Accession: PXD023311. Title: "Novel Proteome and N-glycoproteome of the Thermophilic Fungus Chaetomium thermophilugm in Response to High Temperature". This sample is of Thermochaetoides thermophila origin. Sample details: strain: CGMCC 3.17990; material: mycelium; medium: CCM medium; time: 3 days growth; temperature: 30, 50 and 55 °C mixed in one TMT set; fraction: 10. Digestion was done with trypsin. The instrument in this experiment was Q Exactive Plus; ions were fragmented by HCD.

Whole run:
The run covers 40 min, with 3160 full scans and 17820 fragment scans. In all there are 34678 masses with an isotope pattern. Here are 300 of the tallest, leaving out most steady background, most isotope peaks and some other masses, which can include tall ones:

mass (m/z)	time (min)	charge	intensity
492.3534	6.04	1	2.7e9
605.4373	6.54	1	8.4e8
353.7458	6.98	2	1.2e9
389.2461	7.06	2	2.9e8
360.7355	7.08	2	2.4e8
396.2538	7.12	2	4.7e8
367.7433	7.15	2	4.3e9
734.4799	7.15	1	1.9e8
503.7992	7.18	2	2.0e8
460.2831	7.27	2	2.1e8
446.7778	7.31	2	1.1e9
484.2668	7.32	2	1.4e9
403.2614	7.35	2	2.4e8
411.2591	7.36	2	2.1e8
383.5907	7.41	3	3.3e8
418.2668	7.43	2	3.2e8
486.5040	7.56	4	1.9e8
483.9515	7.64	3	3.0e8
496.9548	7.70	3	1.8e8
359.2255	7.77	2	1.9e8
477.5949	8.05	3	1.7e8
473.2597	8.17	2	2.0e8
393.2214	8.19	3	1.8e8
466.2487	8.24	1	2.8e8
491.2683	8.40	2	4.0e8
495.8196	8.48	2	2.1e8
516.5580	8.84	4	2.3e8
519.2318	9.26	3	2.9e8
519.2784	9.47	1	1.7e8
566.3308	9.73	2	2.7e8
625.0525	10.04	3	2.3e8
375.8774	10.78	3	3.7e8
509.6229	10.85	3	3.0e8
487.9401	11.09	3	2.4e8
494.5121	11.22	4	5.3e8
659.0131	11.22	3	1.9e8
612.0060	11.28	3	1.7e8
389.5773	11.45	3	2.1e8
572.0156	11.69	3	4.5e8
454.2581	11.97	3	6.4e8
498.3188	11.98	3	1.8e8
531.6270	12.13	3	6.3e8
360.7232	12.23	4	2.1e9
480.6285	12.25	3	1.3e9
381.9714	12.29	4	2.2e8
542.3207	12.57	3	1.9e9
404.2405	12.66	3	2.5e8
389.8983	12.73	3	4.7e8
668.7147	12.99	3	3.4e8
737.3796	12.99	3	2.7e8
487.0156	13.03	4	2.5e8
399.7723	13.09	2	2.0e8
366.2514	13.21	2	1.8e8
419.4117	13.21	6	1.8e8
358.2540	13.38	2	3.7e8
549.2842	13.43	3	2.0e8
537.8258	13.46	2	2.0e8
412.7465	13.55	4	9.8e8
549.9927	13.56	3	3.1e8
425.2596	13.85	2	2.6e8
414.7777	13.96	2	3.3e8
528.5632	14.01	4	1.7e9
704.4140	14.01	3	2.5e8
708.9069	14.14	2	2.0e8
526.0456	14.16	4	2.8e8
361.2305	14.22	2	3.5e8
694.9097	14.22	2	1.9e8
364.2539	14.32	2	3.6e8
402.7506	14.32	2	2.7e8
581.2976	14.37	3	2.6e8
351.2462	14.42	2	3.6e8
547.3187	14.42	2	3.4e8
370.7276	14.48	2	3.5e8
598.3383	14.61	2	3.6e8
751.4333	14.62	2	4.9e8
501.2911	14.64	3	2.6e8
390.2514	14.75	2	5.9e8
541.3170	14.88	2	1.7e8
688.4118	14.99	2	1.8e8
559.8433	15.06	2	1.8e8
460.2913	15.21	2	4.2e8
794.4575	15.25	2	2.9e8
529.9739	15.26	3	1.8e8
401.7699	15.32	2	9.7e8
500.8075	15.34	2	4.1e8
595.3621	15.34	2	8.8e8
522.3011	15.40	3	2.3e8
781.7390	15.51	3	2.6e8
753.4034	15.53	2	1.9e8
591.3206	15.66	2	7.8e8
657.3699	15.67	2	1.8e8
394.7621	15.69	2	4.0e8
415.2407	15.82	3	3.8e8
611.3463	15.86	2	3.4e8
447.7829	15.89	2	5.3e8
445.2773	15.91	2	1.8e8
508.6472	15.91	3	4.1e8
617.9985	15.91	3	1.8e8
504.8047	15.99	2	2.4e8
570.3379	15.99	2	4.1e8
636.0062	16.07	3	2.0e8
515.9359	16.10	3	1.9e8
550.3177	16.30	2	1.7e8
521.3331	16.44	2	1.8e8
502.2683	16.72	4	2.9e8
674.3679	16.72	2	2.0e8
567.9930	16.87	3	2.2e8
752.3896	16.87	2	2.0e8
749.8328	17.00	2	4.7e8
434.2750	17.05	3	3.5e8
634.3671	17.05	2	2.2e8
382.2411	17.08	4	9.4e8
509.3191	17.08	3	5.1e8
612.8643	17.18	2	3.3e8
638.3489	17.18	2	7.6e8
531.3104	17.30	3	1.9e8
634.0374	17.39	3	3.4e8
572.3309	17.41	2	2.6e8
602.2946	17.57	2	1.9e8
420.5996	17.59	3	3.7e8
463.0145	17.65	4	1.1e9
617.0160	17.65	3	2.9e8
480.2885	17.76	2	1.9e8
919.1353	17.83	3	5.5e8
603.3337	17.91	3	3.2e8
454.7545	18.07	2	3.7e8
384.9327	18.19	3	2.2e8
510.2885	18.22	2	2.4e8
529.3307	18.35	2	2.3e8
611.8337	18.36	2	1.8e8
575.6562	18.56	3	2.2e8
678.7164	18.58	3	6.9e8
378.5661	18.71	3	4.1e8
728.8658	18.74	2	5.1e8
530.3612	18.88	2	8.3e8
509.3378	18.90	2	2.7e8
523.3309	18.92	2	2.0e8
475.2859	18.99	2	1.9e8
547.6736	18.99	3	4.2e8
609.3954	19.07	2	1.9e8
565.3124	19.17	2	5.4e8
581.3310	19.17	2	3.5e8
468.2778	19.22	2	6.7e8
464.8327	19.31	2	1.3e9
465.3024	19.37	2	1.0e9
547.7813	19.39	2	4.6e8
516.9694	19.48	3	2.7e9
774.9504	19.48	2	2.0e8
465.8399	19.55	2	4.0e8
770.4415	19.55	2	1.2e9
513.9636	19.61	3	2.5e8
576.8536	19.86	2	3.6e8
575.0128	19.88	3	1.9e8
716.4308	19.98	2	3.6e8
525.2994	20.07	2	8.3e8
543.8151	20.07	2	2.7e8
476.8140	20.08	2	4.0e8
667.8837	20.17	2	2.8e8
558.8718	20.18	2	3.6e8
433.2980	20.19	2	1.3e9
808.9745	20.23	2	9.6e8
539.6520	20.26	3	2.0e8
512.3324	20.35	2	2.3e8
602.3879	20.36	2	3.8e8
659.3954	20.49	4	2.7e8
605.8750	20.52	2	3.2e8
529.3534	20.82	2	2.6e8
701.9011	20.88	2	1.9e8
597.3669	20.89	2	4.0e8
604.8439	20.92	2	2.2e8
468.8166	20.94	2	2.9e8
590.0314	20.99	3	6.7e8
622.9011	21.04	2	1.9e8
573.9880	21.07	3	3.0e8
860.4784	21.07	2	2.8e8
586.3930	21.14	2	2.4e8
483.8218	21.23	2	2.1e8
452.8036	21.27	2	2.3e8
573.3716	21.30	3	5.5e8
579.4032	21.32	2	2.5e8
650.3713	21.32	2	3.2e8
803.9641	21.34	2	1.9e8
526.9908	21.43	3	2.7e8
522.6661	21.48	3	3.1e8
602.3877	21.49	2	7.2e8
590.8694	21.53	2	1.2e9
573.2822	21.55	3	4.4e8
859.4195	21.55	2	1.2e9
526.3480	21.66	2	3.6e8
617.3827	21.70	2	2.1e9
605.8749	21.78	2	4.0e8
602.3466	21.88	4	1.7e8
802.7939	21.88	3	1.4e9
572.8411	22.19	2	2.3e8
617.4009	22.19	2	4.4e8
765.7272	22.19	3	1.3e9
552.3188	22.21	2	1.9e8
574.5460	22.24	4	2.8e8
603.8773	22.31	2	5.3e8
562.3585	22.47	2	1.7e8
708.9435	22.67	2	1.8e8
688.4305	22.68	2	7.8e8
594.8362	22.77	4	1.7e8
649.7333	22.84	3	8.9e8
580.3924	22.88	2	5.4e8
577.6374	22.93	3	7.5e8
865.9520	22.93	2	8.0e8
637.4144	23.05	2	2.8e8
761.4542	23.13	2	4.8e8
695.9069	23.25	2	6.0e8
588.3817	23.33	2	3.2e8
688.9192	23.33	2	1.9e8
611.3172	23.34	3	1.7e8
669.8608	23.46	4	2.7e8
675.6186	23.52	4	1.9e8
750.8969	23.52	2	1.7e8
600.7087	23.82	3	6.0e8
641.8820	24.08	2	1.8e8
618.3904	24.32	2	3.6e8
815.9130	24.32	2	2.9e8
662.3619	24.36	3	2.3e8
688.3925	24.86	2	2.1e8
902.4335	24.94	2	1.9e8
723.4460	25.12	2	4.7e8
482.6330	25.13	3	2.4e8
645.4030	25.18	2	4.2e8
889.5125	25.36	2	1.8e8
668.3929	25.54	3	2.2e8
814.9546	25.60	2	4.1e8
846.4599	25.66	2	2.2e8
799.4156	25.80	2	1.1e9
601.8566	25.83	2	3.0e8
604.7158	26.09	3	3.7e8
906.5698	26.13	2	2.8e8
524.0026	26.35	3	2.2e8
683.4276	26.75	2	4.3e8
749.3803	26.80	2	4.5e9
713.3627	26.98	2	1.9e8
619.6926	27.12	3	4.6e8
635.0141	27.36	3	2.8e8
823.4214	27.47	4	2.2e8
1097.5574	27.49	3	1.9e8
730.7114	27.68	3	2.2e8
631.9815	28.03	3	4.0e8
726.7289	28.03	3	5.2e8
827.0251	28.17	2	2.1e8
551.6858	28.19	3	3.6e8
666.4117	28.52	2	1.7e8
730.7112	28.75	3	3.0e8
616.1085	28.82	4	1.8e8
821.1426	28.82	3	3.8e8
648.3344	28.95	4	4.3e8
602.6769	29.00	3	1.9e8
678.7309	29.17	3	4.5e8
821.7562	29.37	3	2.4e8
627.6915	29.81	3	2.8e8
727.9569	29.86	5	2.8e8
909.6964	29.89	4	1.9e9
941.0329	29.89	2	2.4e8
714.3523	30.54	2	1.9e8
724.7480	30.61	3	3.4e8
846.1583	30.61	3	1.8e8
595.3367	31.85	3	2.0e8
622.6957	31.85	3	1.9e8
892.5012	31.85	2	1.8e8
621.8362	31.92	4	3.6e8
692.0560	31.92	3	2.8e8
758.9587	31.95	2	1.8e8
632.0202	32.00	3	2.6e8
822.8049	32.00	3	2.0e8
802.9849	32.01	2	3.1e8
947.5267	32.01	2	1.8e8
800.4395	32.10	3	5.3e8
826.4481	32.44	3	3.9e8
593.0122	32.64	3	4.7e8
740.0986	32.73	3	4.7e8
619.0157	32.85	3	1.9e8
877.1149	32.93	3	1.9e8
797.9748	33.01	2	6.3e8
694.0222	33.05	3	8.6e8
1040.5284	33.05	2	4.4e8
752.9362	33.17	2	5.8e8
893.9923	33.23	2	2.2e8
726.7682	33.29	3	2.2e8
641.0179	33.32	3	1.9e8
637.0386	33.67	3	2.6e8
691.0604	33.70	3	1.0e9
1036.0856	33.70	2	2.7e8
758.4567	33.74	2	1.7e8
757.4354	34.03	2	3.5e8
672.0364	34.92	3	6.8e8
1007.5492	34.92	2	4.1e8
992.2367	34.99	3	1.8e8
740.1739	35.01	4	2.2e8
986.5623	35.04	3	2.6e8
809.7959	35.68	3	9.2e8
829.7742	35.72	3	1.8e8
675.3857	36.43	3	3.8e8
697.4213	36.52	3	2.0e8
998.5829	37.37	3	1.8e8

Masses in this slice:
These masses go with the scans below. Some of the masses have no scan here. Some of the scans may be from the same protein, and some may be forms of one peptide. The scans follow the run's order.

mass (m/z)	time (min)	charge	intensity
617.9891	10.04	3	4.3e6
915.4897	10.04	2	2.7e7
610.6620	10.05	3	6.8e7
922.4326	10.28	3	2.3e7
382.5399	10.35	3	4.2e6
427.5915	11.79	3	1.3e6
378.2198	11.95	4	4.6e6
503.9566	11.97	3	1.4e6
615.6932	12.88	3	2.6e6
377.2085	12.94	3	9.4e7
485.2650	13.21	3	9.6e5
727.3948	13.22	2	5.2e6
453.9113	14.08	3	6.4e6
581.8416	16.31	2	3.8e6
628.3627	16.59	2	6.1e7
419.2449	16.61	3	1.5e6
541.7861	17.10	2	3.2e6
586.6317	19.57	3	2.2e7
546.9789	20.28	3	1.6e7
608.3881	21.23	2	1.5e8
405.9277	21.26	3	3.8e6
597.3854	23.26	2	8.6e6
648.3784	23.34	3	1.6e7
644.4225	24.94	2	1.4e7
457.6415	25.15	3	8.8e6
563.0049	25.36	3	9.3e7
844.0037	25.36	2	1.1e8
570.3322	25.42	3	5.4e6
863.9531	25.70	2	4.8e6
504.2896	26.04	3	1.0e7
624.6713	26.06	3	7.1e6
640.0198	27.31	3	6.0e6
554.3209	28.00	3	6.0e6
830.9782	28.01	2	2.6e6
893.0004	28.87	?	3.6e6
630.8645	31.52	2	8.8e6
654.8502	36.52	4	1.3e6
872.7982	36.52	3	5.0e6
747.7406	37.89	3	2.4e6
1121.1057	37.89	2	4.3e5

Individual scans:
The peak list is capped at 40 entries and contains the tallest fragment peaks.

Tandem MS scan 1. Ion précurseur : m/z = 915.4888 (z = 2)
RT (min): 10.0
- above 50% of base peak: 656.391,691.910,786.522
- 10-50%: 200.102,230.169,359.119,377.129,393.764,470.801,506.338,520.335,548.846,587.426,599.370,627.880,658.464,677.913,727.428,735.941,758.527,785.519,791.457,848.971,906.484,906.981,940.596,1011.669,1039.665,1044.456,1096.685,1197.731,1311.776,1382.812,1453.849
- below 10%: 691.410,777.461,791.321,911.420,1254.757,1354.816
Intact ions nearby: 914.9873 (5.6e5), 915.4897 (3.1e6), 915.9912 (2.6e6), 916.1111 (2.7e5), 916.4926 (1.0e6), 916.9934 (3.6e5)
Proposed sequence: (tmt)-K(tmt)AQPGVGTGGAAQDD [0.99]
Explained peaks: 200.10 int. AQ | 230.17 cleaved tag | 359.12 y3-H2O | 377.13 y3 | 548.85 b7++ | 587.43 b1 | 599.37 b8++ | 627.88 b9++ | 656.39 b10++ | 658.46 b2 | 691.91 b11++ | 727.43 b12++ | 758.53 a3 | 786.52 b3 | 791.32 y9 | 791.46 b13++ | 848.97 b14++ | 906.48 p-H2O++ | 906.98 p-NH3++ | 940.60 b5 | 1011.67 a6 | 1039.67 b6 | 1044.46 y12 | 1096.69 b7 | 1197.73 b8 | 1254.76 b9 | 1311.78 b10 | 1354.82 a11 | 1382.81 b11 | 1453.85 b12

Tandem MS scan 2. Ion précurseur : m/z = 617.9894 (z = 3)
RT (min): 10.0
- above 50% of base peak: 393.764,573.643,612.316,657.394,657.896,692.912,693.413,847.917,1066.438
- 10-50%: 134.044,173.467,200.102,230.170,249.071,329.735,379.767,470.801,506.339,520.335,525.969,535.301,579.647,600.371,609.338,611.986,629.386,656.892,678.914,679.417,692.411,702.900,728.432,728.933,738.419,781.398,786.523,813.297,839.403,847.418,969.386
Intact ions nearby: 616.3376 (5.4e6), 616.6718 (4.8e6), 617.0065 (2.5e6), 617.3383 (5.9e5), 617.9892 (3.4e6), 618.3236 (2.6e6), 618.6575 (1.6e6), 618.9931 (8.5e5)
Proposed sequence: unassigned

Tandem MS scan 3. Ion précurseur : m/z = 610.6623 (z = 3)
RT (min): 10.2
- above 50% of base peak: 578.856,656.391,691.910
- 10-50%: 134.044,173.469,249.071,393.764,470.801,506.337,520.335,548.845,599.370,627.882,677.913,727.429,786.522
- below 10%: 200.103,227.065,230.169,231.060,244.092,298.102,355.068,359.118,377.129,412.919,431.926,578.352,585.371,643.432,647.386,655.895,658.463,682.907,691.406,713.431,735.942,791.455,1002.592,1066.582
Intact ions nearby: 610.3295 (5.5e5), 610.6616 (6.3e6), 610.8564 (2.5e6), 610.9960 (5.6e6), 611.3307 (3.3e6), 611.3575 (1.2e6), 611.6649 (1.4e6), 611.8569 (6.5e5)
The same neutral mass as scan 1, in a different charge state and at about the same time. Shared peaks include scan 1's b7++, b8++, b9++, b10++, b11++, b12++, b13++ and y3.
Proposed sequence: (tmt)-K(tmt)AQPGVGTGGAAQDD [0.99]
Explained peaks: 134.04 y1 | 200.10 int. AQ | 230.17 cleaved tag | 231.06 y2-H2O | 244.09 int. QD | 249.07 y2 | 359.12 y3-H2O | 377.13 y3 | 393.76 b3++ | 470.80 b5++ | 520.34 b6++ | 548.85 b7++ | 599.37 b8++ | 627.88 b9++ | 647.39 b10-H2O++ | 656.39 b10++ | 658.46 b2 | 682.91 b11-H2O++ | 691.91 b11++ | 727.43 b12++ | 786.52 b3 | 791.46 b13++

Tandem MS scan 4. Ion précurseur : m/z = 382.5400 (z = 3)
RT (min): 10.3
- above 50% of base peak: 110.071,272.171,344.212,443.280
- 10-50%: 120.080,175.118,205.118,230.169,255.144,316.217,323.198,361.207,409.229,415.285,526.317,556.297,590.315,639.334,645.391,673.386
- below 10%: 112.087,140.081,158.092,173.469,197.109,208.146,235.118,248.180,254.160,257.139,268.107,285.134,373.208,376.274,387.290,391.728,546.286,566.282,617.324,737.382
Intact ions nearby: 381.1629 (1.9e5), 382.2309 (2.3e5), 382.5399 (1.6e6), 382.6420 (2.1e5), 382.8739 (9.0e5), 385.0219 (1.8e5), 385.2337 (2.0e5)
Proposed sequence: (tmt)-NVM(ox)FHPR [0.99]
Explained peaks: 110.07 imm. H | 112.09 imm. R-NH3 | 120.08 imm. F | 158.09 y1-NH3 | 175.12 y1 | 205.12 y3++ | 230.17 cleaved tag | 235.12 y5+++ | 254.16 y2-H2O | 255.14 y2-NH3 | 257.14 int. FH-CO | 272.17 y2 | 285.13 int. FH | 316.22 a1 | 344.21 b1 | 361.21 p-CH4SO+++ | 409.23 y3 | 415.29 a2 | 443.28 b2 | 526.32 b3-CH4SO | 556.30 y4 | 590.32 b3 | 639.33 y5-CH4SO | 673.39 b4-CH4SO | 737.38 b4

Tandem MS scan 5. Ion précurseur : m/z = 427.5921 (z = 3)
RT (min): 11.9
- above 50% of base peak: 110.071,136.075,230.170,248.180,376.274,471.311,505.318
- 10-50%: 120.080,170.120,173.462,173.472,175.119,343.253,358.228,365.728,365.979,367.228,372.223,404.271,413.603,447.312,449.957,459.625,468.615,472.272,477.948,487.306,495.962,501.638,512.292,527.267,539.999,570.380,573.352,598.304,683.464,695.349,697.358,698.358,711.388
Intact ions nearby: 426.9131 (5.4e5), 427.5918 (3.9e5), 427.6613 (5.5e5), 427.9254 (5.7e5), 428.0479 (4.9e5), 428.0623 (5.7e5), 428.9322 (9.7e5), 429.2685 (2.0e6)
Proposed sequence: (tmt)-QLVLASHQR [0.99]
Explained peaks: 110.07 imm. H | 175.12 y1 | 230.17 cleaved tag | 358.23 b1 | 471.31 b2 | 527.27 y4 | 570.38 b3 | 598.30 y5 | 683.46 b4 | 711.39 y6

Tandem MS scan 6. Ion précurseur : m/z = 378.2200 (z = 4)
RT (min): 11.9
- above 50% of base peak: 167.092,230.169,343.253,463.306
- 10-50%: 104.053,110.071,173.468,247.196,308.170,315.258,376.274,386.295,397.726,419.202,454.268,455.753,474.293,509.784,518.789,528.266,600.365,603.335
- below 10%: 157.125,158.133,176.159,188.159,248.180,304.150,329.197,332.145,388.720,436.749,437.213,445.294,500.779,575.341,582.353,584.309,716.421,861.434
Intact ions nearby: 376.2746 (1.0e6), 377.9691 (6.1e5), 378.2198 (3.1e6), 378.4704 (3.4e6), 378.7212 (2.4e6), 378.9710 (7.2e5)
Proposed sequence: (tmt)-IMELH(cam)HSK(tmt) [0.90]
Explained peaks: 104.05 imm. M | 110.07 imm. H | 230.17 cleaved tag | 304.15 int. H(cam)H-CO | 308.17 int. LH(cam) | 315.26 a1 | 332.15 int. H(cam)H | 343.25 b1 | 376.27 y1 | 388.72 y4-H2O++ | 397.73 y4++ | 419.20 int. ELH(cam)-H2O | 437.21 int. ELH(cam) | 445.29 y2-H2O | 454.27 y5++ | 455.75 b5++ | 463.31 y2 | 474.29 b2 | 509.78 y6-H2O++ | 518.79 y6++ | 575.34 a3 | 582.35 y3-H2O | 584.31 y7++ | 600.37 y3 | 603.34 b3 | 716.42 b4

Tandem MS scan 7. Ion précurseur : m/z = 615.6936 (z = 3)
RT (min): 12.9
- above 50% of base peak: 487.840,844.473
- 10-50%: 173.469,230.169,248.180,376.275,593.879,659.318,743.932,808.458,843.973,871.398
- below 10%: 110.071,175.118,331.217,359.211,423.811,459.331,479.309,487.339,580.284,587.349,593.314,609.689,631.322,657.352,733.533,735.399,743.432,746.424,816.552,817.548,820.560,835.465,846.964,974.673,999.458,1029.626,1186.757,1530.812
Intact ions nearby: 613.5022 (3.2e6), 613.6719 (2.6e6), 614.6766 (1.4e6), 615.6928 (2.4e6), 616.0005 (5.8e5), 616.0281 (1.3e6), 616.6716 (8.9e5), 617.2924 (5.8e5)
Proposed sequence: (tmt)-EGGGEPDGALK(tmt)K(tmt) [0.99]
Explained peaks: 230.17 cleaved tag | 331.22 a1 | 359.21 b1 | 376.28 y1 | 423.81 y3++ | 459.33 y4++ | 487.84 y5++ | 593.88 y7++ | 609.69 p-H2O+++ | 631.32 a5 | 659.32 b5 | 733.53 y2 | 735.40 b11++ | 743.93 y11++ | 871.40 b7 | 974.67 y5 | 999.46 b9 | 1186.76 y7

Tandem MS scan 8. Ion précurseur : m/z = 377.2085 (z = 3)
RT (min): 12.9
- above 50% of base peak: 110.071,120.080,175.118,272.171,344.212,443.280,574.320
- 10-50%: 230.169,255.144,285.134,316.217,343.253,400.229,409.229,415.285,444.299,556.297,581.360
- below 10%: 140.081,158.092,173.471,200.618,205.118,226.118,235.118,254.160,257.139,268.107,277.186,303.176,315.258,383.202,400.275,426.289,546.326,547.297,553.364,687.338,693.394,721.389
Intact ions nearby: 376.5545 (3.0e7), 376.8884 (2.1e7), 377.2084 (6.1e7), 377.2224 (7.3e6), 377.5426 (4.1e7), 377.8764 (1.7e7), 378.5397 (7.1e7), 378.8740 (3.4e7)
Against scan 4, the neutral mass is about 15.99 Da lighter. Recurring here: scan 4's b1, b2, y1, y2, y3, y3++ and y4. Moved by the same mass: scan 4's b3 to 574.32, b4 to 721.39.
Proposed sequence: (tmt)-NVMFHPR [0.99]
Explained peaks: 110.07 imm. H | 120.08 imm. F | 158.09 y1-NH3 | 175.12 y1 | 205.12 y3++ | 230.17 cleaved tag | 235.12 int. HP | 254.16 y2-H2O | 255.14 y2-NH3 | 257.14 int. FH-CO | 272.17 y2 | 285.13 int. FH | 316.22 a1 | 344.21 b1 | 409.23 y3 | 415.29 a2 | 443.28 b2 | 546.33 a3 | 556.30 y4 | 574.32 b3 | 687.34 y5 | 693.39 a4 | 721.39 b4

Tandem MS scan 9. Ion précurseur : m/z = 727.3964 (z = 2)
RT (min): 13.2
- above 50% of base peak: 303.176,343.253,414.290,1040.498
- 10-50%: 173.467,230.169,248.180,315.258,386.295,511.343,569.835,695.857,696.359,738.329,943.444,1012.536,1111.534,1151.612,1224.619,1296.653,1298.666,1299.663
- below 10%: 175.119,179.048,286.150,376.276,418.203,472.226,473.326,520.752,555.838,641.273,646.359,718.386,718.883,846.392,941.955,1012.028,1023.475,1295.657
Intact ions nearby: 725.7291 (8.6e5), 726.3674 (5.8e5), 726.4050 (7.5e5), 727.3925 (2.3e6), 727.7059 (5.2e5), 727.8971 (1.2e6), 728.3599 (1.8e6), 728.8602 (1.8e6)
Proposed sequence: (tmt)-LAPPPTTEDQR [0.99]
Explained peaks: 175.12 y1 | 230.17 cleaved tag | 286.15 y2-NH3 | 303.18 y2 | 315.26 a1 | 343.25 b1 | 386.30 a2 | 414.29 b2 | 418.20 y3 | 472.23 y8++ | 511.34 b3 | 520.75 y9++ | 641.27 int. PPTTED | 718.39 p-H2O++ | 718.88 p-NH3++ | 846.39 y7 | 943.44 y8 | 1023.48 y9-NH3 | 1040.50 y9 | 1111.53 y10 | 1151.61 b9

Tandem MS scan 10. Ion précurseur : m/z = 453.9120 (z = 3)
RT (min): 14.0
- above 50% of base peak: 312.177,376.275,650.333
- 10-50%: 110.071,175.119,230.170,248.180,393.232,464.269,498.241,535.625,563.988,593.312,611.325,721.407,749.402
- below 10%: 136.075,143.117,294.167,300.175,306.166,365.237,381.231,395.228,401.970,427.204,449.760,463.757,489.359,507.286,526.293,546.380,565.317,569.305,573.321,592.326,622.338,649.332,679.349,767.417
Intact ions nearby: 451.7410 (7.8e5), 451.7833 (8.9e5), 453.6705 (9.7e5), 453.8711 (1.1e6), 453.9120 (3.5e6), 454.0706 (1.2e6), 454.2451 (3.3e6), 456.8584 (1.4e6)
Proposed sequence: (tmt)-YAEGVLADHR [0.99]
Explained peaks: 110.07 imm. H | 136.08 imm. Y | 175.12 y1 | 230.17 cleaved tag | 294.17 y2-H2O | 306.17 y5++ | 312.18 y2 | 365.24 a1 | 393.23 b1 | 427.20 y3 | 464.27 b2 | 498.24 y4 | 565.32 a3 | 593.31 b3 | 611.33 y5 | 622.34 a4 | 650.33 b4 | 721.41 a5 | 749.40 b5 | 767.42 y7

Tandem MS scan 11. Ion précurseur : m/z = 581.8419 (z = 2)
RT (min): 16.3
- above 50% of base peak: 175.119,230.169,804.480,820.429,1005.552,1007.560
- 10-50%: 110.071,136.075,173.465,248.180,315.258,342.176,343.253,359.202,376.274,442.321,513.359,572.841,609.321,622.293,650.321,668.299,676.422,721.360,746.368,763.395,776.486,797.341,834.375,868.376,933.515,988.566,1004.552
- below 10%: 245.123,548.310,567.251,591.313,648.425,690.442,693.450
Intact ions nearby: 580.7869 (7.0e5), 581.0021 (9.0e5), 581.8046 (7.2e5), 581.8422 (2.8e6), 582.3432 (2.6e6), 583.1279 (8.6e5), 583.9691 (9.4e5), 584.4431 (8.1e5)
Proposed sequence: (tmt)-LVAYQPSR [0.99]
Explained peaks: 136.08 imm. Y | 175.12 y1 | 230.17 cleaved tag | 245.12 y2-NH3 | 315.26 a1 | 342.18 y3-NH3 | 343.25 b1 | 359.20 y3 | 442.32 b2 | 513.36 b3 | 572.84 p-H2O++ | 648.43 a4 | 650.32 y5 | 676.42 b4 | 721.36 y6 | 776.49 a5 | 804.48 b5 | 820.43 y7 | 988.57 b7

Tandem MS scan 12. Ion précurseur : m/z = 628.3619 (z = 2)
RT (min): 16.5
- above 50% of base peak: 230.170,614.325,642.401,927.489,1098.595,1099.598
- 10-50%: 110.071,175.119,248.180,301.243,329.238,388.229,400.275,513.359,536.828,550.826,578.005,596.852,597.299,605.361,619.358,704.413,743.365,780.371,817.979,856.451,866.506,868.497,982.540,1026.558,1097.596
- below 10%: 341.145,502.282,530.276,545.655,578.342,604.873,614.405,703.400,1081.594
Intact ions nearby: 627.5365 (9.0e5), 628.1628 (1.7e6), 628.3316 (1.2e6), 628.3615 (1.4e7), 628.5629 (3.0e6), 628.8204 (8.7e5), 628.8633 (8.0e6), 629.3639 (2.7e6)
Proposed sequence: (tmt)-VALEPENVR [0.99]
Explained peaks: 175.12 y1 | 230.17 cleaved tag | 301.24 a1 | 329.24 b1 | 341.15 int. PEN | 388.23 y3 | 400.28 b2 | 513.36 b3 | 597.30 y5-NH3 | 614.33 y5 | 614.41 a4 | 619.36 p-H2O++ | 642.40 b4 | 743.37 y6 | 856.45 y7 | 868.50 b6 | 927.49 y8 | 982.54 b7

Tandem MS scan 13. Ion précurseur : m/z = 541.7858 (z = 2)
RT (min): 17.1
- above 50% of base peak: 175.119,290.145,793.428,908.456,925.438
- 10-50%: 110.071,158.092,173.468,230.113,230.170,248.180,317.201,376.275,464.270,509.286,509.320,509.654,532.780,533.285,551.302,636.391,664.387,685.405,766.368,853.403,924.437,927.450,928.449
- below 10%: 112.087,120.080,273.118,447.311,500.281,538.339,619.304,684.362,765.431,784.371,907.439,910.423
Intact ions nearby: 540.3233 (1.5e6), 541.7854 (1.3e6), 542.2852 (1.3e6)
Proposed sequence: (tmt)-SFSIEDR [0.99]
Explained peaks: 112.09 imm. R-NH3 | 120.08 imm. F | 158.09 y1-NH3 | 175.12 y1 | 230.17 cleaved tag | 273.12 y2-NH3 | 290.15 y2 | 317.20 b1 | 464.27 b2 | 532.78 p-H2O++ | 533.29 p-H2O++ isotope | 551.30 b3 | 619.30 y5 | 636.39 a4 | 664.39 b4 | 765.43 a5 | 766.37 y6 | 793.43 b5 | 908.46 b6

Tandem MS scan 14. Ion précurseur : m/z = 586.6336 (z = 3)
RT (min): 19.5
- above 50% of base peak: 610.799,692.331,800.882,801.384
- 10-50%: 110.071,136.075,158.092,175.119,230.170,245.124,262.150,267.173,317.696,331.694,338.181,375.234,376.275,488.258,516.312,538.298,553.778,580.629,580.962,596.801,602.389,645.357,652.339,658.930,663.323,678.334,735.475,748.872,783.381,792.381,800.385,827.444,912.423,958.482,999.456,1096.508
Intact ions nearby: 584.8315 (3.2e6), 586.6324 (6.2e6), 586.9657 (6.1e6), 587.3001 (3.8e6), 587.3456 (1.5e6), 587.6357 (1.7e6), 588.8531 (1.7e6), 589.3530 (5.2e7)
Proposed sequence: (tmt)-FREPSEMNYLSR [0.99]
Explained peaks: 136.08 imm. Y | 158.09 y1-NH3 | 175.12 y1 | 230.17 cleaved tag | 245.12 y2-NH3 | 262.15 y2 | 267.17 b2++ | 331.69 b3++ | 375.23 y3 | 488.26 b6++ | 516.31 b2-NH3 | 538.30 y4 | 553.78 b7++ | 580.63 p-H2O+++ | 580.96 p-NH3+++ | 610.80 b8++ | 645.36 b3-NH3 | 652.34 y5 | 692.33 b9++ | 748.87 b10++ | 783.38 y6 | 792.38 b11++ | 912.42 y7 | 958.48 b6-NH3 | 999.46 y8 | 1096.51 y9

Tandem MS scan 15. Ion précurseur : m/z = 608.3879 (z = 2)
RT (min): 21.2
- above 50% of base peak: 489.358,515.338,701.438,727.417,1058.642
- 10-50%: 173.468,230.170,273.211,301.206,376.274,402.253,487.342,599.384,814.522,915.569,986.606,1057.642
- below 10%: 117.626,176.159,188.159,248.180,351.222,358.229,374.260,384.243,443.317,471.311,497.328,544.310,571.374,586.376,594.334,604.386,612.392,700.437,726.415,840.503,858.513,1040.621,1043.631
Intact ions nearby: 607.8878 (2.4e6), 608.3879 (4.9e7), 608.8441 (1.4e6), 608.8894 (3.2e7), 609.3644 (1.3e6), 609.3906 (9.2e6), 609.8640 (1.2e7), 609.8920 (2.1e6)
Proposed sequence: (tmt)-ATLPDLK(tmt) [0.99]
Explained peaks: 230.17 cleaved tag | 273.21 a1 | 301.21 b1 | 351.22 y4++ | 374.26 a2 | 376.27 y1 | 384.24 b2-H2O | 402.25 b2 | 487.34 a3 | 489.36 y2 | 497.33 b3-H2O | 515.34 b3 | 586.38 y3-H2O | 599.38 p-H2O++ | 604.39 y3 | 612.39 b4 | 701.44 y4 | 727.42 b5 | 814.52 y5 | 840.50 b6 | 915.57 y6

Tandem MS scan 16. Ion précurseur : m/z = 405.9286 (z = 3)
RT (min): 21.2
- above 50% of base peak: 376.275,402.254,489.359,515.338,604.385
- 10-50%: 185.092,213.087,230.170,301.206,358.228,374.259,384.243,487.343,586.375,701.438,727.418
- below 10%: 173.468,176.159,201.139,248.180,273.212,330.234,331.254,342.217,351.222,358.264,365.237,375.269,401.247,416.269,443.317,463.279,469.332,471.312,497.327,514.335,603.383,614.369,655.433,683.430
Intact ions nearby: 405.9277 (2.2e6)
Same neutral mass as scan 15, at another charge and at about the same time. The peaks in common include scan 15's b2, b3, b5, y1, y2, y3, y4 and y4++.
Proposed sequence: (tmt)-ATLPDLK(tmt) [0.99]
Explained peaks: 185.09 int. PD-CO | 213.09 int. PD | 230.17 cleaved tag | 273.21 a1 | 301.21 b1 | 342.22 y4-H2O++ | 351.22 y4++ | 358.26 y1-H2O | 374.26 a2 | 376.28 y1 | 384.24 b2-H2O | 402.25 b2 | 487.34 a3 | 489.36 y2 | 497.33 b3-H2O | 515.34 b3 | 586.38 y3-H2O | 604.39 y3 | 683.43 y4-H2O | 701.44 y4 | 727.42 b5

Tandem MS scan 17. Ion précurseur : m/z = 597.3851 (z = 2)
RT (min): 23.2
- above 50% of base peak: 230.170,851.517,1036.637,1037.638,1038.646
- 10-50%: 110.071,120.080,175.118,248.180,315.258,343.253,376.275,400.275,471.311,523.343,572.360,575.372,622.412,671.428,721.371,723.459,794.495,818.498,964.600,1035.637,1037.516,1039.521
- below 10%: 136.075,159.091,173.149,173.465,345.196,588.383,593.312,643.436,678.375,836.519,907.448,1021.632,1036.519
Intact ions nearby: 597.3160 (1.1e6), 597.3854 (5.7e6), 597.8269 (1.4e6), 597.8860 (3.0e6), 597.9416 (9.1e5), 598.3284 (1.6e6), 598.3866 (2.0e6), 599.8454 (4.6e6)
Proposed sequence: (tmt)-LGATVFK(tmt) [0.99]
Explained peaks: 120.08 imm. F | 230.17 cleaved tag | 315.26 a1 | 343.25 b1 | 376.28 y1 | 400.28 b2 | 471.31 b3 | 523.34 y2 | 572.36 b4 | 588.38 p-H2O++ | 622.41 y3 | 643.44 a5 | 671.43 b5 | 723.46 y4 | 794.50 y5 | 818.50 b6 | 851.52 y6

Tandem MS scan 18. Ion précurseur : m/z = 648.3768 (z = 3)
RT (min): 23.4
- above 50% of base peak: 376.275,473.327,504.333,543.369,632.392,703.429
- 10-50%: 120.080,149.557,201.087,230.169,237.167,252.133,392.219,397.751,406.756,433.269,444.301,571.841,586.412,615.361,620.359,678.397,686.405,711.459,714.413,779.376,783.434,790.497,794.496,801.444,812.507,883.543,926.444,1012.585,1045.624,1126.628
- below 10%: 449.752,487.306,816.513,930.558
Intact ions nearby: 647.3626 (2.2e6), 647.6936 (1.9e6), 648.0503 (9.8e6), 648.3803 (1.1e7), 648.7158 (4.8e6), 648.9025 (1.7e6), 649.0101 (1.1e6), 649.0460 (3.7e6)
Proposed sequence: (tmt)-HTFVSPPGTGFLPK(tmt) [0.99]
Explained peaks: 120.08 imm. F | 230.17 cleaved tag | 237.17 y2++ | 252.13 int. PPG | 376.28 y1 | 392.22 b5-H2O++ | 449.75 b6++ | 473.33 y2 | 571.84 y9++ | 586.41 y3 | 615.36 y10++ | 714.41 b4 | 783.43 b5-H2O | 790.50 y5 | 801.44 b5 | 930.56 y7-H2O | 1045.62 y8

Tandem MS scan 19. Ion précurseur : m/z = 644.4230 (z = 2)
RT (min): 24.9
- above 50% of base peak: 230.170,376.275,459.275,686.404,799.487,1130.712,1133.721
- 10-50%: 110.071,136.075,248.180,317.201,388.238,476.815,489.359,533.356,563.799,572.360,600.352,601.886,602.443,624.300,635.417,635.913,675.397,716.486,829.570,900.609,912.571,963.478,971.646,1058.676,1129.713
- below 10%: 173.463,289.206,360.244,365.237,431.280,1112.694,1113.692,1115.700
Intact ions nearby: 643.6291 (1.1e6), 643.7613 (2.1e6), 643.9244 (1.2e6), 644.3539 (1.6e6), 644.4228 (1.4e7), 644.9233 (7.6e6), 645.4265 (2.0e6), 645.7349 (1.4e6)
Proposed sequence: (tmt)-SAALNLLK(tmt) [0.99]
Explained peaks: 230.17 cleaved tag | 289.21 a1 | 317.20 b1 | 360.24 a2 | 376.28 y1 | 388.24 b2 | 431.28 a3 | 459.28 b3 | 489.36 y2 | 572.36 b4 | 602.44 y3 | 635.42 p-H2O++ | 635.91 p-NH3++ | 686.40 b5 | 716.49 y4 | 799.49 b6 | 829.57 y5 | 900.61 y6 | 912.57 b7 | 971.65 y7

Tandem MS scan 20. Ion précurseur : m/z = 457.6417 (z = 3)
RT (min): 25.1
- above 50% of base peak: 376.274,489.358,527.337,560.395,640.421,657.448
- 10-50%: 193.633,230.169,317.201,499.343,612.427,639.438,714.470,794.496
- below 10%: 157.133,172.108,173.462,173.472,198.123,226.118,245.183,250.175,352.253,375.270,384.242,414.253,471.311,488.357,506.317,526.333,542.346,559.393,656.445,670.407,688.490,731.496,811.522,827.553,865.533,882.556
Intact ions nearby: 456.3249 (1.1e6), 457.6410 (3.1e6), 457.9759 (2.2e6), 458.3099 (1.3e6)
Proposed sequence: none found

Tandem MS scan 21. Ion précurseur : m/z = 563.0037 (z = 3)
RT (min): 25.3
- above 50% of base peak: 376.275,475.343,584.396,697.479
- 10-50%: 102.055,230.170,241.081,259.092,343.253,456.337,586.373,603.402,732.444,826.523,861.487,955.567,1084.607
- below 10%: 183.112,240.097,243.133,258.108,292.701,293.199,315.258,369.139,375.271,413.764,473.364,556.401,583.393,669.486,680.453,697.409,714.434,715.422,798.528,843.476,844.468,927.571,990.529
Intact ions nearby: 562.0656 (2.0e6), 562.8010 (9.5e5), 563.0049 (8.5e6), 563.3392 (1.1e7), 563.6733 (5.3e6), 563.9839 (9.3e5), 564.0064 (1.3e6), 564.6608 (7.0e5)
Proposed sequence: (tmt)-ILQIEEEQVK(tmt) [0.99]
Explained peaks: 102.06 imm. E | 230.17 cleaved tag | 240.10 int. EQ-H2O | 241.08 int. EE-H2O | 243.13 int. IE | 258.11 int. EQ | 259.09 int. EE | 315.26 a1 | 343.25 b1 | 376.28 y1 | 456.34 b2 | 475.34 y2 | 556.40 a3 | 584.40 b3 | 586.37 y3-NH3 | 603.40 y3 | 669.49 a4 | 680.45 b4-NH3 | 697.48 b4 | 714.43 y4-H2O | 715.42 y4-NH3 | 732.44 y4 | 798.53 a5 | 826.52 b5 | 843.48 y5-H2O | 844.47 y5-NH3 | 861.49 y5 | 927.57 a6 | 955.57 b6 | 990.53 y6 | 1084.61 b7

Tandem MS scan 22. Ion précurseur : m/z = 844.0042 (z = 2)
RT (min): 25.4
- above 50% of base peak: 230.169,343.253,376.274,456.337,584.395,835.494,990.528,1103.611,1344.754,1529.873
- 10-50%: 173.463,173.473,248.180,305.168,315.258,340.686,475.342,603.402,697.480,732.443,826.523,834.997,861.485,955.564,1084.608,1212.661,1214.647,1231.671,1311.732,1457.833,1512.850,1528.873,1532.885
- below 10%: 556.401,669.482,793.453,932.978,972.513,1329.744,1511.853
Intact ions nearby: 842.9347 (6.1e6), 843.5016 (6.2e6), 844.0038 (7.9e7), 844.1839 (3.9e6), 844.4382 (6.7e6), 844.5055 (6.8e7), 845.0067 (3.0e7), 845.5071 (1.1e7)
Same neutral mass as scan 21, in a different charge state and at about the same time. The peaks in common include that scan's b6, b7, y1, y2, y3, y4, y5 and y6.
Proposed sequence: (tmt)-ILQIEEEQVK(tmt) [0.99]
Explained peaks: 230.17 cleaved tag | 315.26 a1 | 343.25 b1 | 376.27 y1 | 456.34 b2 | 475.34 y2 | 556.40 a3 | 584.40 b3 | 603.40 y3 | 669.48 a4 | 697.48 b4 | 732.44 y4 | 826.52 b5 | 835.00 p-H2O++ | 835.49 p-NH3++ | 861.49 y5 | 955.56 b6 | 972.51 y6-H2O | 990.53 y6 | 1084.61 b7 | 1103.61 y7 | 1212.66 b8 | 1214.65 y8-NH3 | 1231.67 y8 | 1311.73 b9 | 1344.75 y9

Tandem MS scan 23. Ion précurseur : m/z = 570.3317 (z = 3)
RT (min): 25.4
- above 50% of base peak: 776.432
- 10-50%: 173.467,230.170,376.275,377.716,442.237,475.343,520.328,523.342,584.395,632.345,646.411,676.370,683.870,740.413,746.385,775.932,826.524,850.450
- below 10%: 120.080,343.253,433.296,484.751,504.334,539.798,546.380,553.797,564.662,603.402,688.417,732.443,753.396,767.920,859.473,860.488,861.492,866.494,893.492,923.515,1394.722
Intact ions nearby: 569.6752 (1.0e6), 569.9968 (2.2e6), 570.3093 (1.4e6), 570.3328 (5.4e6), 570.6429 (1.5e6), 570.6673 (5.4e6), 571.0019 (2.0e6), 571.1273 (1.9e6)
Against scan 22, this peptide measures about 21.98 Da heavier. Recurring here: scan 22's b1, b3, b5, y1, y2 and y3.
Proposed sequence: (tmt)-ILQIEEEQVK(tmt) plus a sodium ion in place of a proton (+21.982 Da), site not determined [0.90]
Explained peaks: 230.17 cleaved tag | 343.25 b1 | 376.28 y1 | 377.72 y4++ | 442.24 y5++ | 475.34 y2 | 564.66 p-NH3+++ | 584.40 b3 | 603.40 y3 | 683.87 y9++ | 826.52 b5

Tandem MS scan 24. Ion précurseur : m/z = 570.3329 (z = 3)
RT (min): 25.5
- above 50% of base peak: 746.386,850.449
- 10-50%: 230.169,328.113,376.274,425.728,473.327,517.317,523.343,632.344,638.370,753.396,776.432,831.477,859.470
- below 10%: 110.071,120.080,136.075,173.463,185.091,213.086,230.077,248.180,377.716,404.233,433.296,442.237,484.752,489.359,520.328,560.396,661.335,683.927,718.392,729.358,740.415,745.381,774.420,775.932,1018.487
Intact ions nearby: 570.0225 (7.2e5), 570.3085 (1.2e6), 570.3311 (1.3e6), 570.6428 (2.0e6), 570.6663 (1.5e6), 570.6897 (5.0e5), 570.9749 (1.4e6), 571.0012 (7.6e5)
Proposed sequence: (tmt)-ILQIEEEQVK(tmt) with a sodium ion in place of a proton (+21.982 Da) (unlocalised) [0.25]
Explained peaks: 230.17 cleaved tag | 376.27 y1 | 377.72 y4++ | 442.24 y5++

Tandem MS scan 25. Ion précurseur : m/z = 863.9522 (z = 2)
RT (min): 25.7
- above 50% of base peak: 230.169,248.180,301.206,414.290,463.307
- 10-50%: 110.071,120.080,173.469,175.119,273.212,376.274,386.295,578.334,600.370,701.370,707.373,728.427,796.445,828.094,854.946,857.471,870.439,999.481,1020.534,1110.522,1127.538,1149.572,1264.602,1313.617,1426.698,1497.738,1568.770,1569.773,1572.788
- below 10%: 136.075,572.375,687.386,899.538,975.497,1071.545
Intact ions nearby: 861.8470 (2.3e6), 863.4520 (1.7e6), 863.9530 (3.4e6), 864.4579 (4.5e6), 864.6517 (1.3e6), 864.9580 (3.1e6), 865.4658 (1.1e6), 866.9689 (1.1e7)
Proposed sequence: (tmt)-AIWQEYEDSK(tmt) [0.99]
Explained peaks: 136.08 imm. Y | 230.17 cleaved tag | 273.21 a1 | 301.21 b1 | 376.27 y1 | 386.30 a2 | 414.29 b2 | 463.31 y2 | 572.38 a3 | 578.33 y3 | 600.37 b3 | 707.37 y4 | 728.43 b4 | 854.95 p-H2O++ | 857.47 b5 | 870.44 y5 | 999.48 y6 | 1020.53 b6 | 1110.52 y7-NH3 | 1127.54 y7 | 1149.57 b7 | 1264.60 b8 | 1313.62 y8 | 1426.70 y9

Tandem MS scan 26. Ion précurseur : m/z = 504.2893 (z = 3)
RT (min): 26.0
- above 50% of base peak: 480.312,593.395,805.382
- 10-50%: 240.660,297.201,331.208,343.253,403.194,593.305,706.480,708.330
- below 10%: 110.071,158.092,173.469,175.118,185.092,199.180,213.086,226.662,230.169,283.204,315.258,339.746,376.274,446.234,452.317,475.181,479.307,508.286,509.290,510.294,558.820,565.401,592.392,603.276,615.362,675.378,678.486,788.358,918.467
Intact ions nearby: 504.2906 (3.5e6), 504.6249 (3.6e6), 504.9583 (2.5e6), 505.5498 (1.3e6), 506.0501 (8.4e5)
Proposed sequence: (tmt)-IHLIPDFDGVR [0.99]
Explained peaks: 110.07 imm. H | 158.09 y1-NH3 | 175.12 y1 | 185.09 int. PD-CO | 213.09 int. PD | 230.17 cleaved tag | 240.66 b2++ | 297.20 b3++ | 315.26 a1 | 331.21 y3 | 343.25 b1 | 403.19 y7++ | 446.23 y4 | 452.32 a2 | 475.18 int. PDFD | 480.31 b2 | 565.40 a3 | 593.31 y5 | 593.40 b3 | 678.49 a4 | 706.48 b4 | 708.33 y6 | 788.36 y7-NH3 | 805.38 y7 | 918.47 y8

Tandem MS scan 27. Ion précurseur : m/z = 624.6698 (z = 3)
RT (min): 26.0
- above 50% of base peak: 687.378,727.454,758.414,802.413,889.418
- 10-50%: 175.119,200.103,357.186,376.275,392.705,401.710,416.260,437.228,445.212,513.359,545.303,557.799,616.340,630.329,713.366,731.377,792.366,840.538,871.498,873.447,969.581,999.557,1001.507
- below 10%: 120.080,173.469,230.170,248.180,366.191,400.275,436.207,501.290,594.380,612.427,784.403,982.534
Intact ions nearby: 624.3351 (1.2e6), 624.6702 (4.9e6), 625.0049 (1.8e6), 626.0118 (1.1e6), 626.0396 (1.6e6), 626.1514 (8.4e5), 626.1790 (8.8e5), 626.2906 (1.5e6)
Proposed sequence: (tmt)-AEAETAAQLAAAELQR [0.99]
Explained peaks: 175.12 y1 | 200.10 int. AQ | 230.17 cleaved tag | 416.26 y3 | 501.29 b3 | 545.30 y4 | 616.34 y5 | 630.33 b4 | 687.38 y6 | 713.37 b5-H2O | 731.38 b5 | 758.41 y7 | 784.40 b6-H2O | 802.41 b6 | 871.50 y8 | 873.45 b7 | 982.53 y9-NH3 | 999.56 y9 | 1001.51 b8

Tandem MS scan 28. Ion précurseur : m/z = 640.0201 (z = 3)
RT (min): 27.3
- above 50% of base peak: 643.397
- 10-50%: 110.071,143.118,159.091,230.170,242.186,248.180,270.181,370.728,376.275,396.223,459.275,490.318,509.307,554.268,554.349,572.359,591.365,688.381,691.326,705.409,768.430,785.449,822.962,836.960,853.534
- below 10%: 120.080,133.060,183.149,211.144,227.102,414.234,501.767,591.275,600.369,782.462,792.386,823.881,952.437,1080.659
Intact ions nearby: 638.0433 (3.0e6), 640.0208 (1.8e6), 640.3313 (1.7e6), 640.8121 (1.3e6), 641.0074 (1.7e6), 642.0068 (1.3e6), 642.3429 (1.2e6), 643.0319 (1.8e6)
Proposed sequence: (tmt)-AASLAPLLNFHGGGHLN [0.99]
Explained peaks: 110.07 imm. H | 120.08 imm. F | 133.06 y1 | 183.15 int. PL-CO | 211.14 int. PL | 230.17 cleaved tag | 459.28 b3 | 554.27 y6 | 554.35 b4-H2O | 572.36 b4 | 643.40 b5 | 691.33 y7 | 768.43 b14++ | 836.96 b15++ | 853.53 b7 | 952.44 y9 | 1080.66 b9

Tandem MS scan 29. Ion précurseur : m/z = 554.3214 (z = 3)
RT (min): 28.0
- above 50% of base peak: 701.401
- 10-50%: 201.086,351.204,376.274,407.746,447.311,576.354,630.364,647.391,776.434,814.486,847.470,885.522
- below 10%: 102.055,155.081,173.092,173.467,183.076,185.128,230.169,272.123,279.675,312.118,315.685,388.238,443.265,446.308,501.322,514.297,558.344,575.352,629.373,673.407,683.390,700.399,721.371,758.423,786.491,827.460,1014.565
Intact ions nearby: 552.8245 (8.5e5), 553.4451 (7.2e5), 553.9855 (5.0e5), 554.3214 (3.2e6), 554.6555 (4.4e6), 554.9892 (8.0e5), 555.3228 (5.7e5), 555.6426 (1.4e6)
Proposed sequence: (tmt)-SALEAIAEAEAK(tmt) [0.99]
Explained peaks: 102.06 imm. E | 173.09 int. EA-CO | 183.08 int. EA-H2O | 185.13 int. AL | 201.09 int. EA | 230.17 cleaved tag | 272.12 int. AEA | 279.68 y3-H2O++ | 315.69 y4-NH3++ | 376.27 y1 | 388.24 b2 | 447.31 y2 | 501.32 b3 | 558.34 y3-H2O | 576.35 y3 | 630.36 b4 | 647.39 y4 | 673.41 a5 | 683.39 b5-H2O | 701.40 b5 | 758.42 y5-H2O | 776.43 y5 | 786.49 a6 | 814.49 b6 | 847.47 y6 | 885.52 b7 | 1014.57 b8

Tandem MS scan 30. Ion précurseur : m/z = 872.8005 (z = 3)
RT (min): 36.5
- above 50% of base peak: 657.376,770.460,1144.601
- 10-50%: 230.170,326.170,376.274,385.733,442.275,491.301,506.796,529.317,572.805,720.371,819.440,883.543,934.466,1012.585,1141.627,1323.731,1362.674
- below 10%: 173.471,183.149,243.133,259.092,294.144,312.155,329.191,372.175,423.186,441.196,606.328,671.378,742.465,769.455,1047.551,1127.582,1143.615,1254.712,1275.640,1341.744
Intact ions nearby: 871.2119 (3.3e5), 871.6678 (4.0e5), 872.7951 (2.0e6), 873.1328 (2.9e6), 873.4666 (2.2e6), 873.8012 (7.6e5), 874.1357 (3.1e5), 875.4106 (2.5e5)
Proposed sequence: (tmt)-DALQIIEEISMPIDVNDDK(tmt) [0.99]
Explained peaks: 230.17 cleaved tag | 243.13 int. IE | 259.09 int. EE | 326.17 int. PID | 372.18 int. IEE | 376.27 y1 | 491.30 y2 | 529.32 b3 | 572.81 y8++ | 606.33 y3 | 657.38 b4 | 720.37 y4 | 742.47 a5 | 770.46 b5 | 819.44 y5 | 883.54 b6 | 934.47 y6 | 1012.59 b7 | 1047.55 y7 | 1127.58 y8-NH3 | 1141.63 b8 | 1144.60 y8 | 1254.71 b9 | 1275.64 y9 | 1323.73 b10-H2O | 1341.74 b10 | 1362.67 y10

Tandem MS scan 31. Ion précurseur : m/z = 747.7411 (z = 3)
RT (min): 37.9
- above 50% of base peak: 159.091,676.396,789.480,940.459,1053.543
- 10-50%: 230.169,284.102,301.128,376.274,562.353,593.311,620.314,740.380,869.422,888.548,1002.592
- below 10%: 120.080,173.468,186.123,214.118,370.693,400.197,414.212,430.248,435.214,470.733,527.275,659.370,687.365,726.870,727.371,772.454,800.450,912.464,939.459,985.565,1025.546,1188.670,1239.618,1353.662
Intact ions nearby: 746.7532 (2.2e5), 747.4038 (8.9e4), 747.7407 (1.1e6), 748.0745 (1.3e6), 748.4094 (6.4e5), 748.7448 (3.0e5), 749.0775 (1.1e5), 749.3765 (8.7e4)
Proposed sequence: (tmt)-AEYFEAIWNVINWK(tmt) [0.99]
Explained peaks: 120.08 imm. F | 159.09 imm. W | 186.12 int. NV-CO | 214.12 int. NV | 230.17 cleaved tag | 301.13 int. WN | 376.27 y1 | 400.20 int. WNV | 414.21 int. IWN | 430.25 b2 | 562.35 y2 | 593.31 b3 | 659.37 y3-NH3 | 676.40 y3 | 740.38 b4 | 772.45 y4-NH3 | 789.48 y4 | 869.42 b5 | 888.55 y5 | 912.46 a6 | 940.46 b6 | 985.57 y6-NH3 | 1002.59 y6 | 1025.55 a7 | 1053.54 b7 | 1188.67 y7 | 1239.62 b8 | 1353.66 b9

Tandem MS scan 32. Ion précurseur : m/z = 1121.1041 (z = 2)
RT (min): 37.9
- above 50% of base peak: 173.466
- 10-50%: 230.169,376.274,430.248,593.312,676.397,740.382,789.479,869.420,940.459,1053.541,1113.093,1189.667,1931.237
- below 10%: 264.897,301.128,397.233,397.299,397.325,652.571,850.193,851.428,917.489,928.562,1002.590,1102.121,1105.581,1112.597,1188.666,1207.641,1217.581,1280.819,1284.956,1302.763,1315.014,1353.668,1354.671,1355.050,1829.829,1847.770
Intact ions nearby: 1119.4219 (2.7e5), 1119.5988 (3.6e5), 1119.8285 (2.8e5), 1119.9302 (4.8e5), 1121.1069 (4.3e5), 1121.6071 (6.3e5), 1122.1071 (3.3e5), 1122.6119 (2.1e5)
Same neutral mass as scan 31, in a different charge state and at about the same time. Recurring here: scan 31's b6, b7, b9, y1, y3, y4, y6 and y7.
Proposed sequence: (tmt)-AEYFEAIWNVINWK(tmt) [0.99]
Explained peaks: 230.17 cleaved tag | 376.27 y1 | 430.25 b2 | 593.31 b3 | 676.40 y3 | 740.38 b4 | 789.48 y4 | 869.42 b5 | 940.46 b6 | 1002.59 y6 | 1053.54 b7 | 1112.60 p-NH3++ | 1113.09 p-NH3++ isotope | 1188.67 y7 | 1189.67 y7 isotope | 1353.67 b9 | 1354.67 b9 isotope

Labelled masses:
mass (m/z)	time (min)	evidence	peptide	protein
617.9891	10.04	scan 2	not assigned	-
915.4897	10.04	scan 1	(tmt)-K(tmt)AQPGVGTGGAAQDD	T-complex protein 1 subunit gamma (G0RZC0)
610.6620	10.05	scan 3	(tmt)-K(tmt)AQPGVGTGGAAQDD	T-complex protein 1 subunit gamma (G0RZC0)
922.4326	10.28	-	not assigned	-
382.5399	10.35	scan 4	(tmt)-NVM(ox)FHPR	T-complex protein 1 subunit gamma (G0RZC0)
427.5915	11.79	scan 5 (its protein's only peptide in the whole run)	(tmt)-QLVLASHQR	Enhancer of polycomb-like protein (G0SGV7) (rests on one peptide)
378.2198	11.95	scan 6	(tmt)-IMELH(cam)HSK(tmt)	Superoxide dismutase (G0S339)
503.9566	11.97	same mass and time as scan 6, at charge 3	(tmt)-IMELH(cam)HSK(tmt)	Superoxide dismutase (G0S339)
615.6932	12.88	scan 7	(tmt)-EGGGEPDGALK(tmt)K(tmt)	Superoxide dismutase (G0S339)
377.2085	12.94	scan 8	(tmt)-NVMFHPR	T-complex protein 1 subunit gamma (G0RZC0)
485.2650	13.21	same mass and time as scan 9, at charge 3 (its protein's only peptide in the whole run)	(tmt)-LAPPPTTEDQR	Putative flocculation suppression protein (G0RY47) (rests on one peptide)
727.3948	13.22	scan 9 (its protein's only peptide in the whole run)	(tmt)-LAPPPTTEDQR	Putative flocculation suppression protein (G0RY47) (rests on one peptide)
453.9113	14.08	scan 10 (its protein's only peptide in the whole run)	(tmt)-YAEGVLADHR	Uncharacterized protein (G0S1M7) (rests on one peptide)
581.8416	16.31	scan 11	(tmt)-LVAYQPSR	Probable vacuolar protein sorting-associated protein 16 homolog (G0S6M7)
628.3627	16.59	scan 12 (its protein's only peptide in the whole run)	(tmt)-VALEPENVR	Ribosomal protein L9 domain-containing protein (G0S0J9) (rests on one peptide)
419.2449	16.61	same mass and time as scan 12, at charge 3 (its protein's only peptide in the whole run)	(tmt)-VALEPENVR	Ribosomal protein L9 domain-containing protein (G0S0J9) (rests on one peptide)
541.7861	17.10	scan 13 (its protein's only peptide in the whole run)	(tmt)-SFSIEDR	Uncharacterized protein (G0S6X1) (rests on one peptide)
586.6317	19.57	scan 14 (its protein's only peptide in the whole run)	(tmt)-FREPSEMNYLSR	37S ribosomal protein S35, mitochondrial (G0S0V6) (rests on one peptide)
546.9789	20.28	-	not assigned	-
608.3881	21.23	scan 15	(tmt)-ATLPDLK(tmt)	Superoxide dismutase (G0S339)
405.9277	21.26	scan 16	(tmt)-ATLPDLK(tmt)	Superoxide dismutase (G0S339)
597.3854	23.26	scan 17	(tmt)-LGATVFK(tmt)	Probable vacuolar protein sorting-associated protein 16 homolog (G0S6M7)
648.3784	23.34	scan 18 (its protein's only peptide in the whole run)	(tmt)-HTFVSPPGTGFLPK(tmt)	N(6)-L-threonylcarbamoyladenine synthase (G0SGV8) (rests on one peptide)
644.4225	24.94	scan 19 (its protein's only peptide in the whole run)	(tmt)-SAALNLLK(tmt)	DUF3500 domain-containing protein (G0SEV6) (rests on one peptide)
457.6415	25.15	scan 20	not assigned	-
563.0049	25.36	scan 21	(tmt)-ILQIEEEQVK(tmt)	T-complex protein 1 subunit gamma (G0RZC0)
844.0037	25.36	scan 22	(tmt)-ILQIEEEQVK(tmt)	T-complex protein 1 subunit gamma (G0RZC0)
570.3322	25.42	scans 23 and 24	(tmt)-ILQIEEEQVK(tmt), carrying a sodium ion in place of a proton (+21.982 Da) at an undetermined site	T-complex protein 1 subunit gamma (G0RZC0)
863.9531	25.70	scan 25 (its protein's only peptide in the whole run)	(tmt)-AIWQEYEDSK(tmt)	5'-deoxynucleotidase (G0S7B9) (rests on one peptide)
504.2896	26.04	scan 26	(tmt)-IHLIPDFDGVR	Probable vacuolar protein sorting-associated protein 16 homolog (G0S6M7)
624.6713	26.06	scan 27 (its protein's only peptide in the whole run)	(tmt)-AEAETAAQLAAAELQR	Aprataxin-like protein (G0S7N8) (rests on one peptide)
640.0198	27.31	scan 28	(tmt)-AASLAPLLNFHGGGHLN	Superoxide dismutase (G0S339)
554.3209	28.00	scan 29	(tmt)-SALEAIAEAEAK(tmt)	Superoxide dismutase (G0S339)
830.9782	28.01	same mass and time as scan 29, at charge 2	(tmt)-SALEAIAEAEAK(tmt)	Superoxide dismutase (G0S339)
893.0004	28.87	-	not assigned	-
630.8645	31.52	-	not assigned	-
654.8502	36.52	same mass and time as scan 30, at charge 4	(tmt)-DALQIIEEISMPIDVNDDK(tmt)	T-complex protein 1 subunit gamma (G0RZC0)
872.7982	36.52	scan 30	(tmt)-DALQIIEEISMPIDVNDDK(tmt)	T-complex protein 1 subunit gamma (G0RZC0)
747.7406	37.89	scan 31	(tmt)-AEYFEAIWNVINWK(tmt)	Superoxide dismutase (G0S339)
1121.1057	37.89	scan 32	(tmt)-AEYFEAIWNVINWK(tmt)	Superoxide dismutase (G0S339)

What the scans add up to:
- Scans 1, 3, 4, 8, 21, 22, 23 and 30: 4 peptides of T-complex protein 1 subunit gamma (CTHT_0002430, G0RZC0, Chaetomium thermophilum). These scans cover residues 154-172, 289-298, 422-428 and 548-562 of its 562 residues. Scan 24 may belong here too.
- Scans 6, 7, 15, 16, 28, 29, 31 and 32: 6 peptides of Superoxide dismutase (CTHT_0019550, G0S339, Chaetomium thermophilum). These scans cover residues 32-38, 52-59, 70-81, 87-103, 117-128 and 205-218 of its 227 residues.
- Scans 11, 17 and 26: 3 peptides of Probable vacuolar protein sorting-associated protein 16 homolog (CTHT_0026760, G0S6M7, Chaetomium thermophilum). These scans cover residues 57-64, 300-310 and 809-815 of its 816 residues.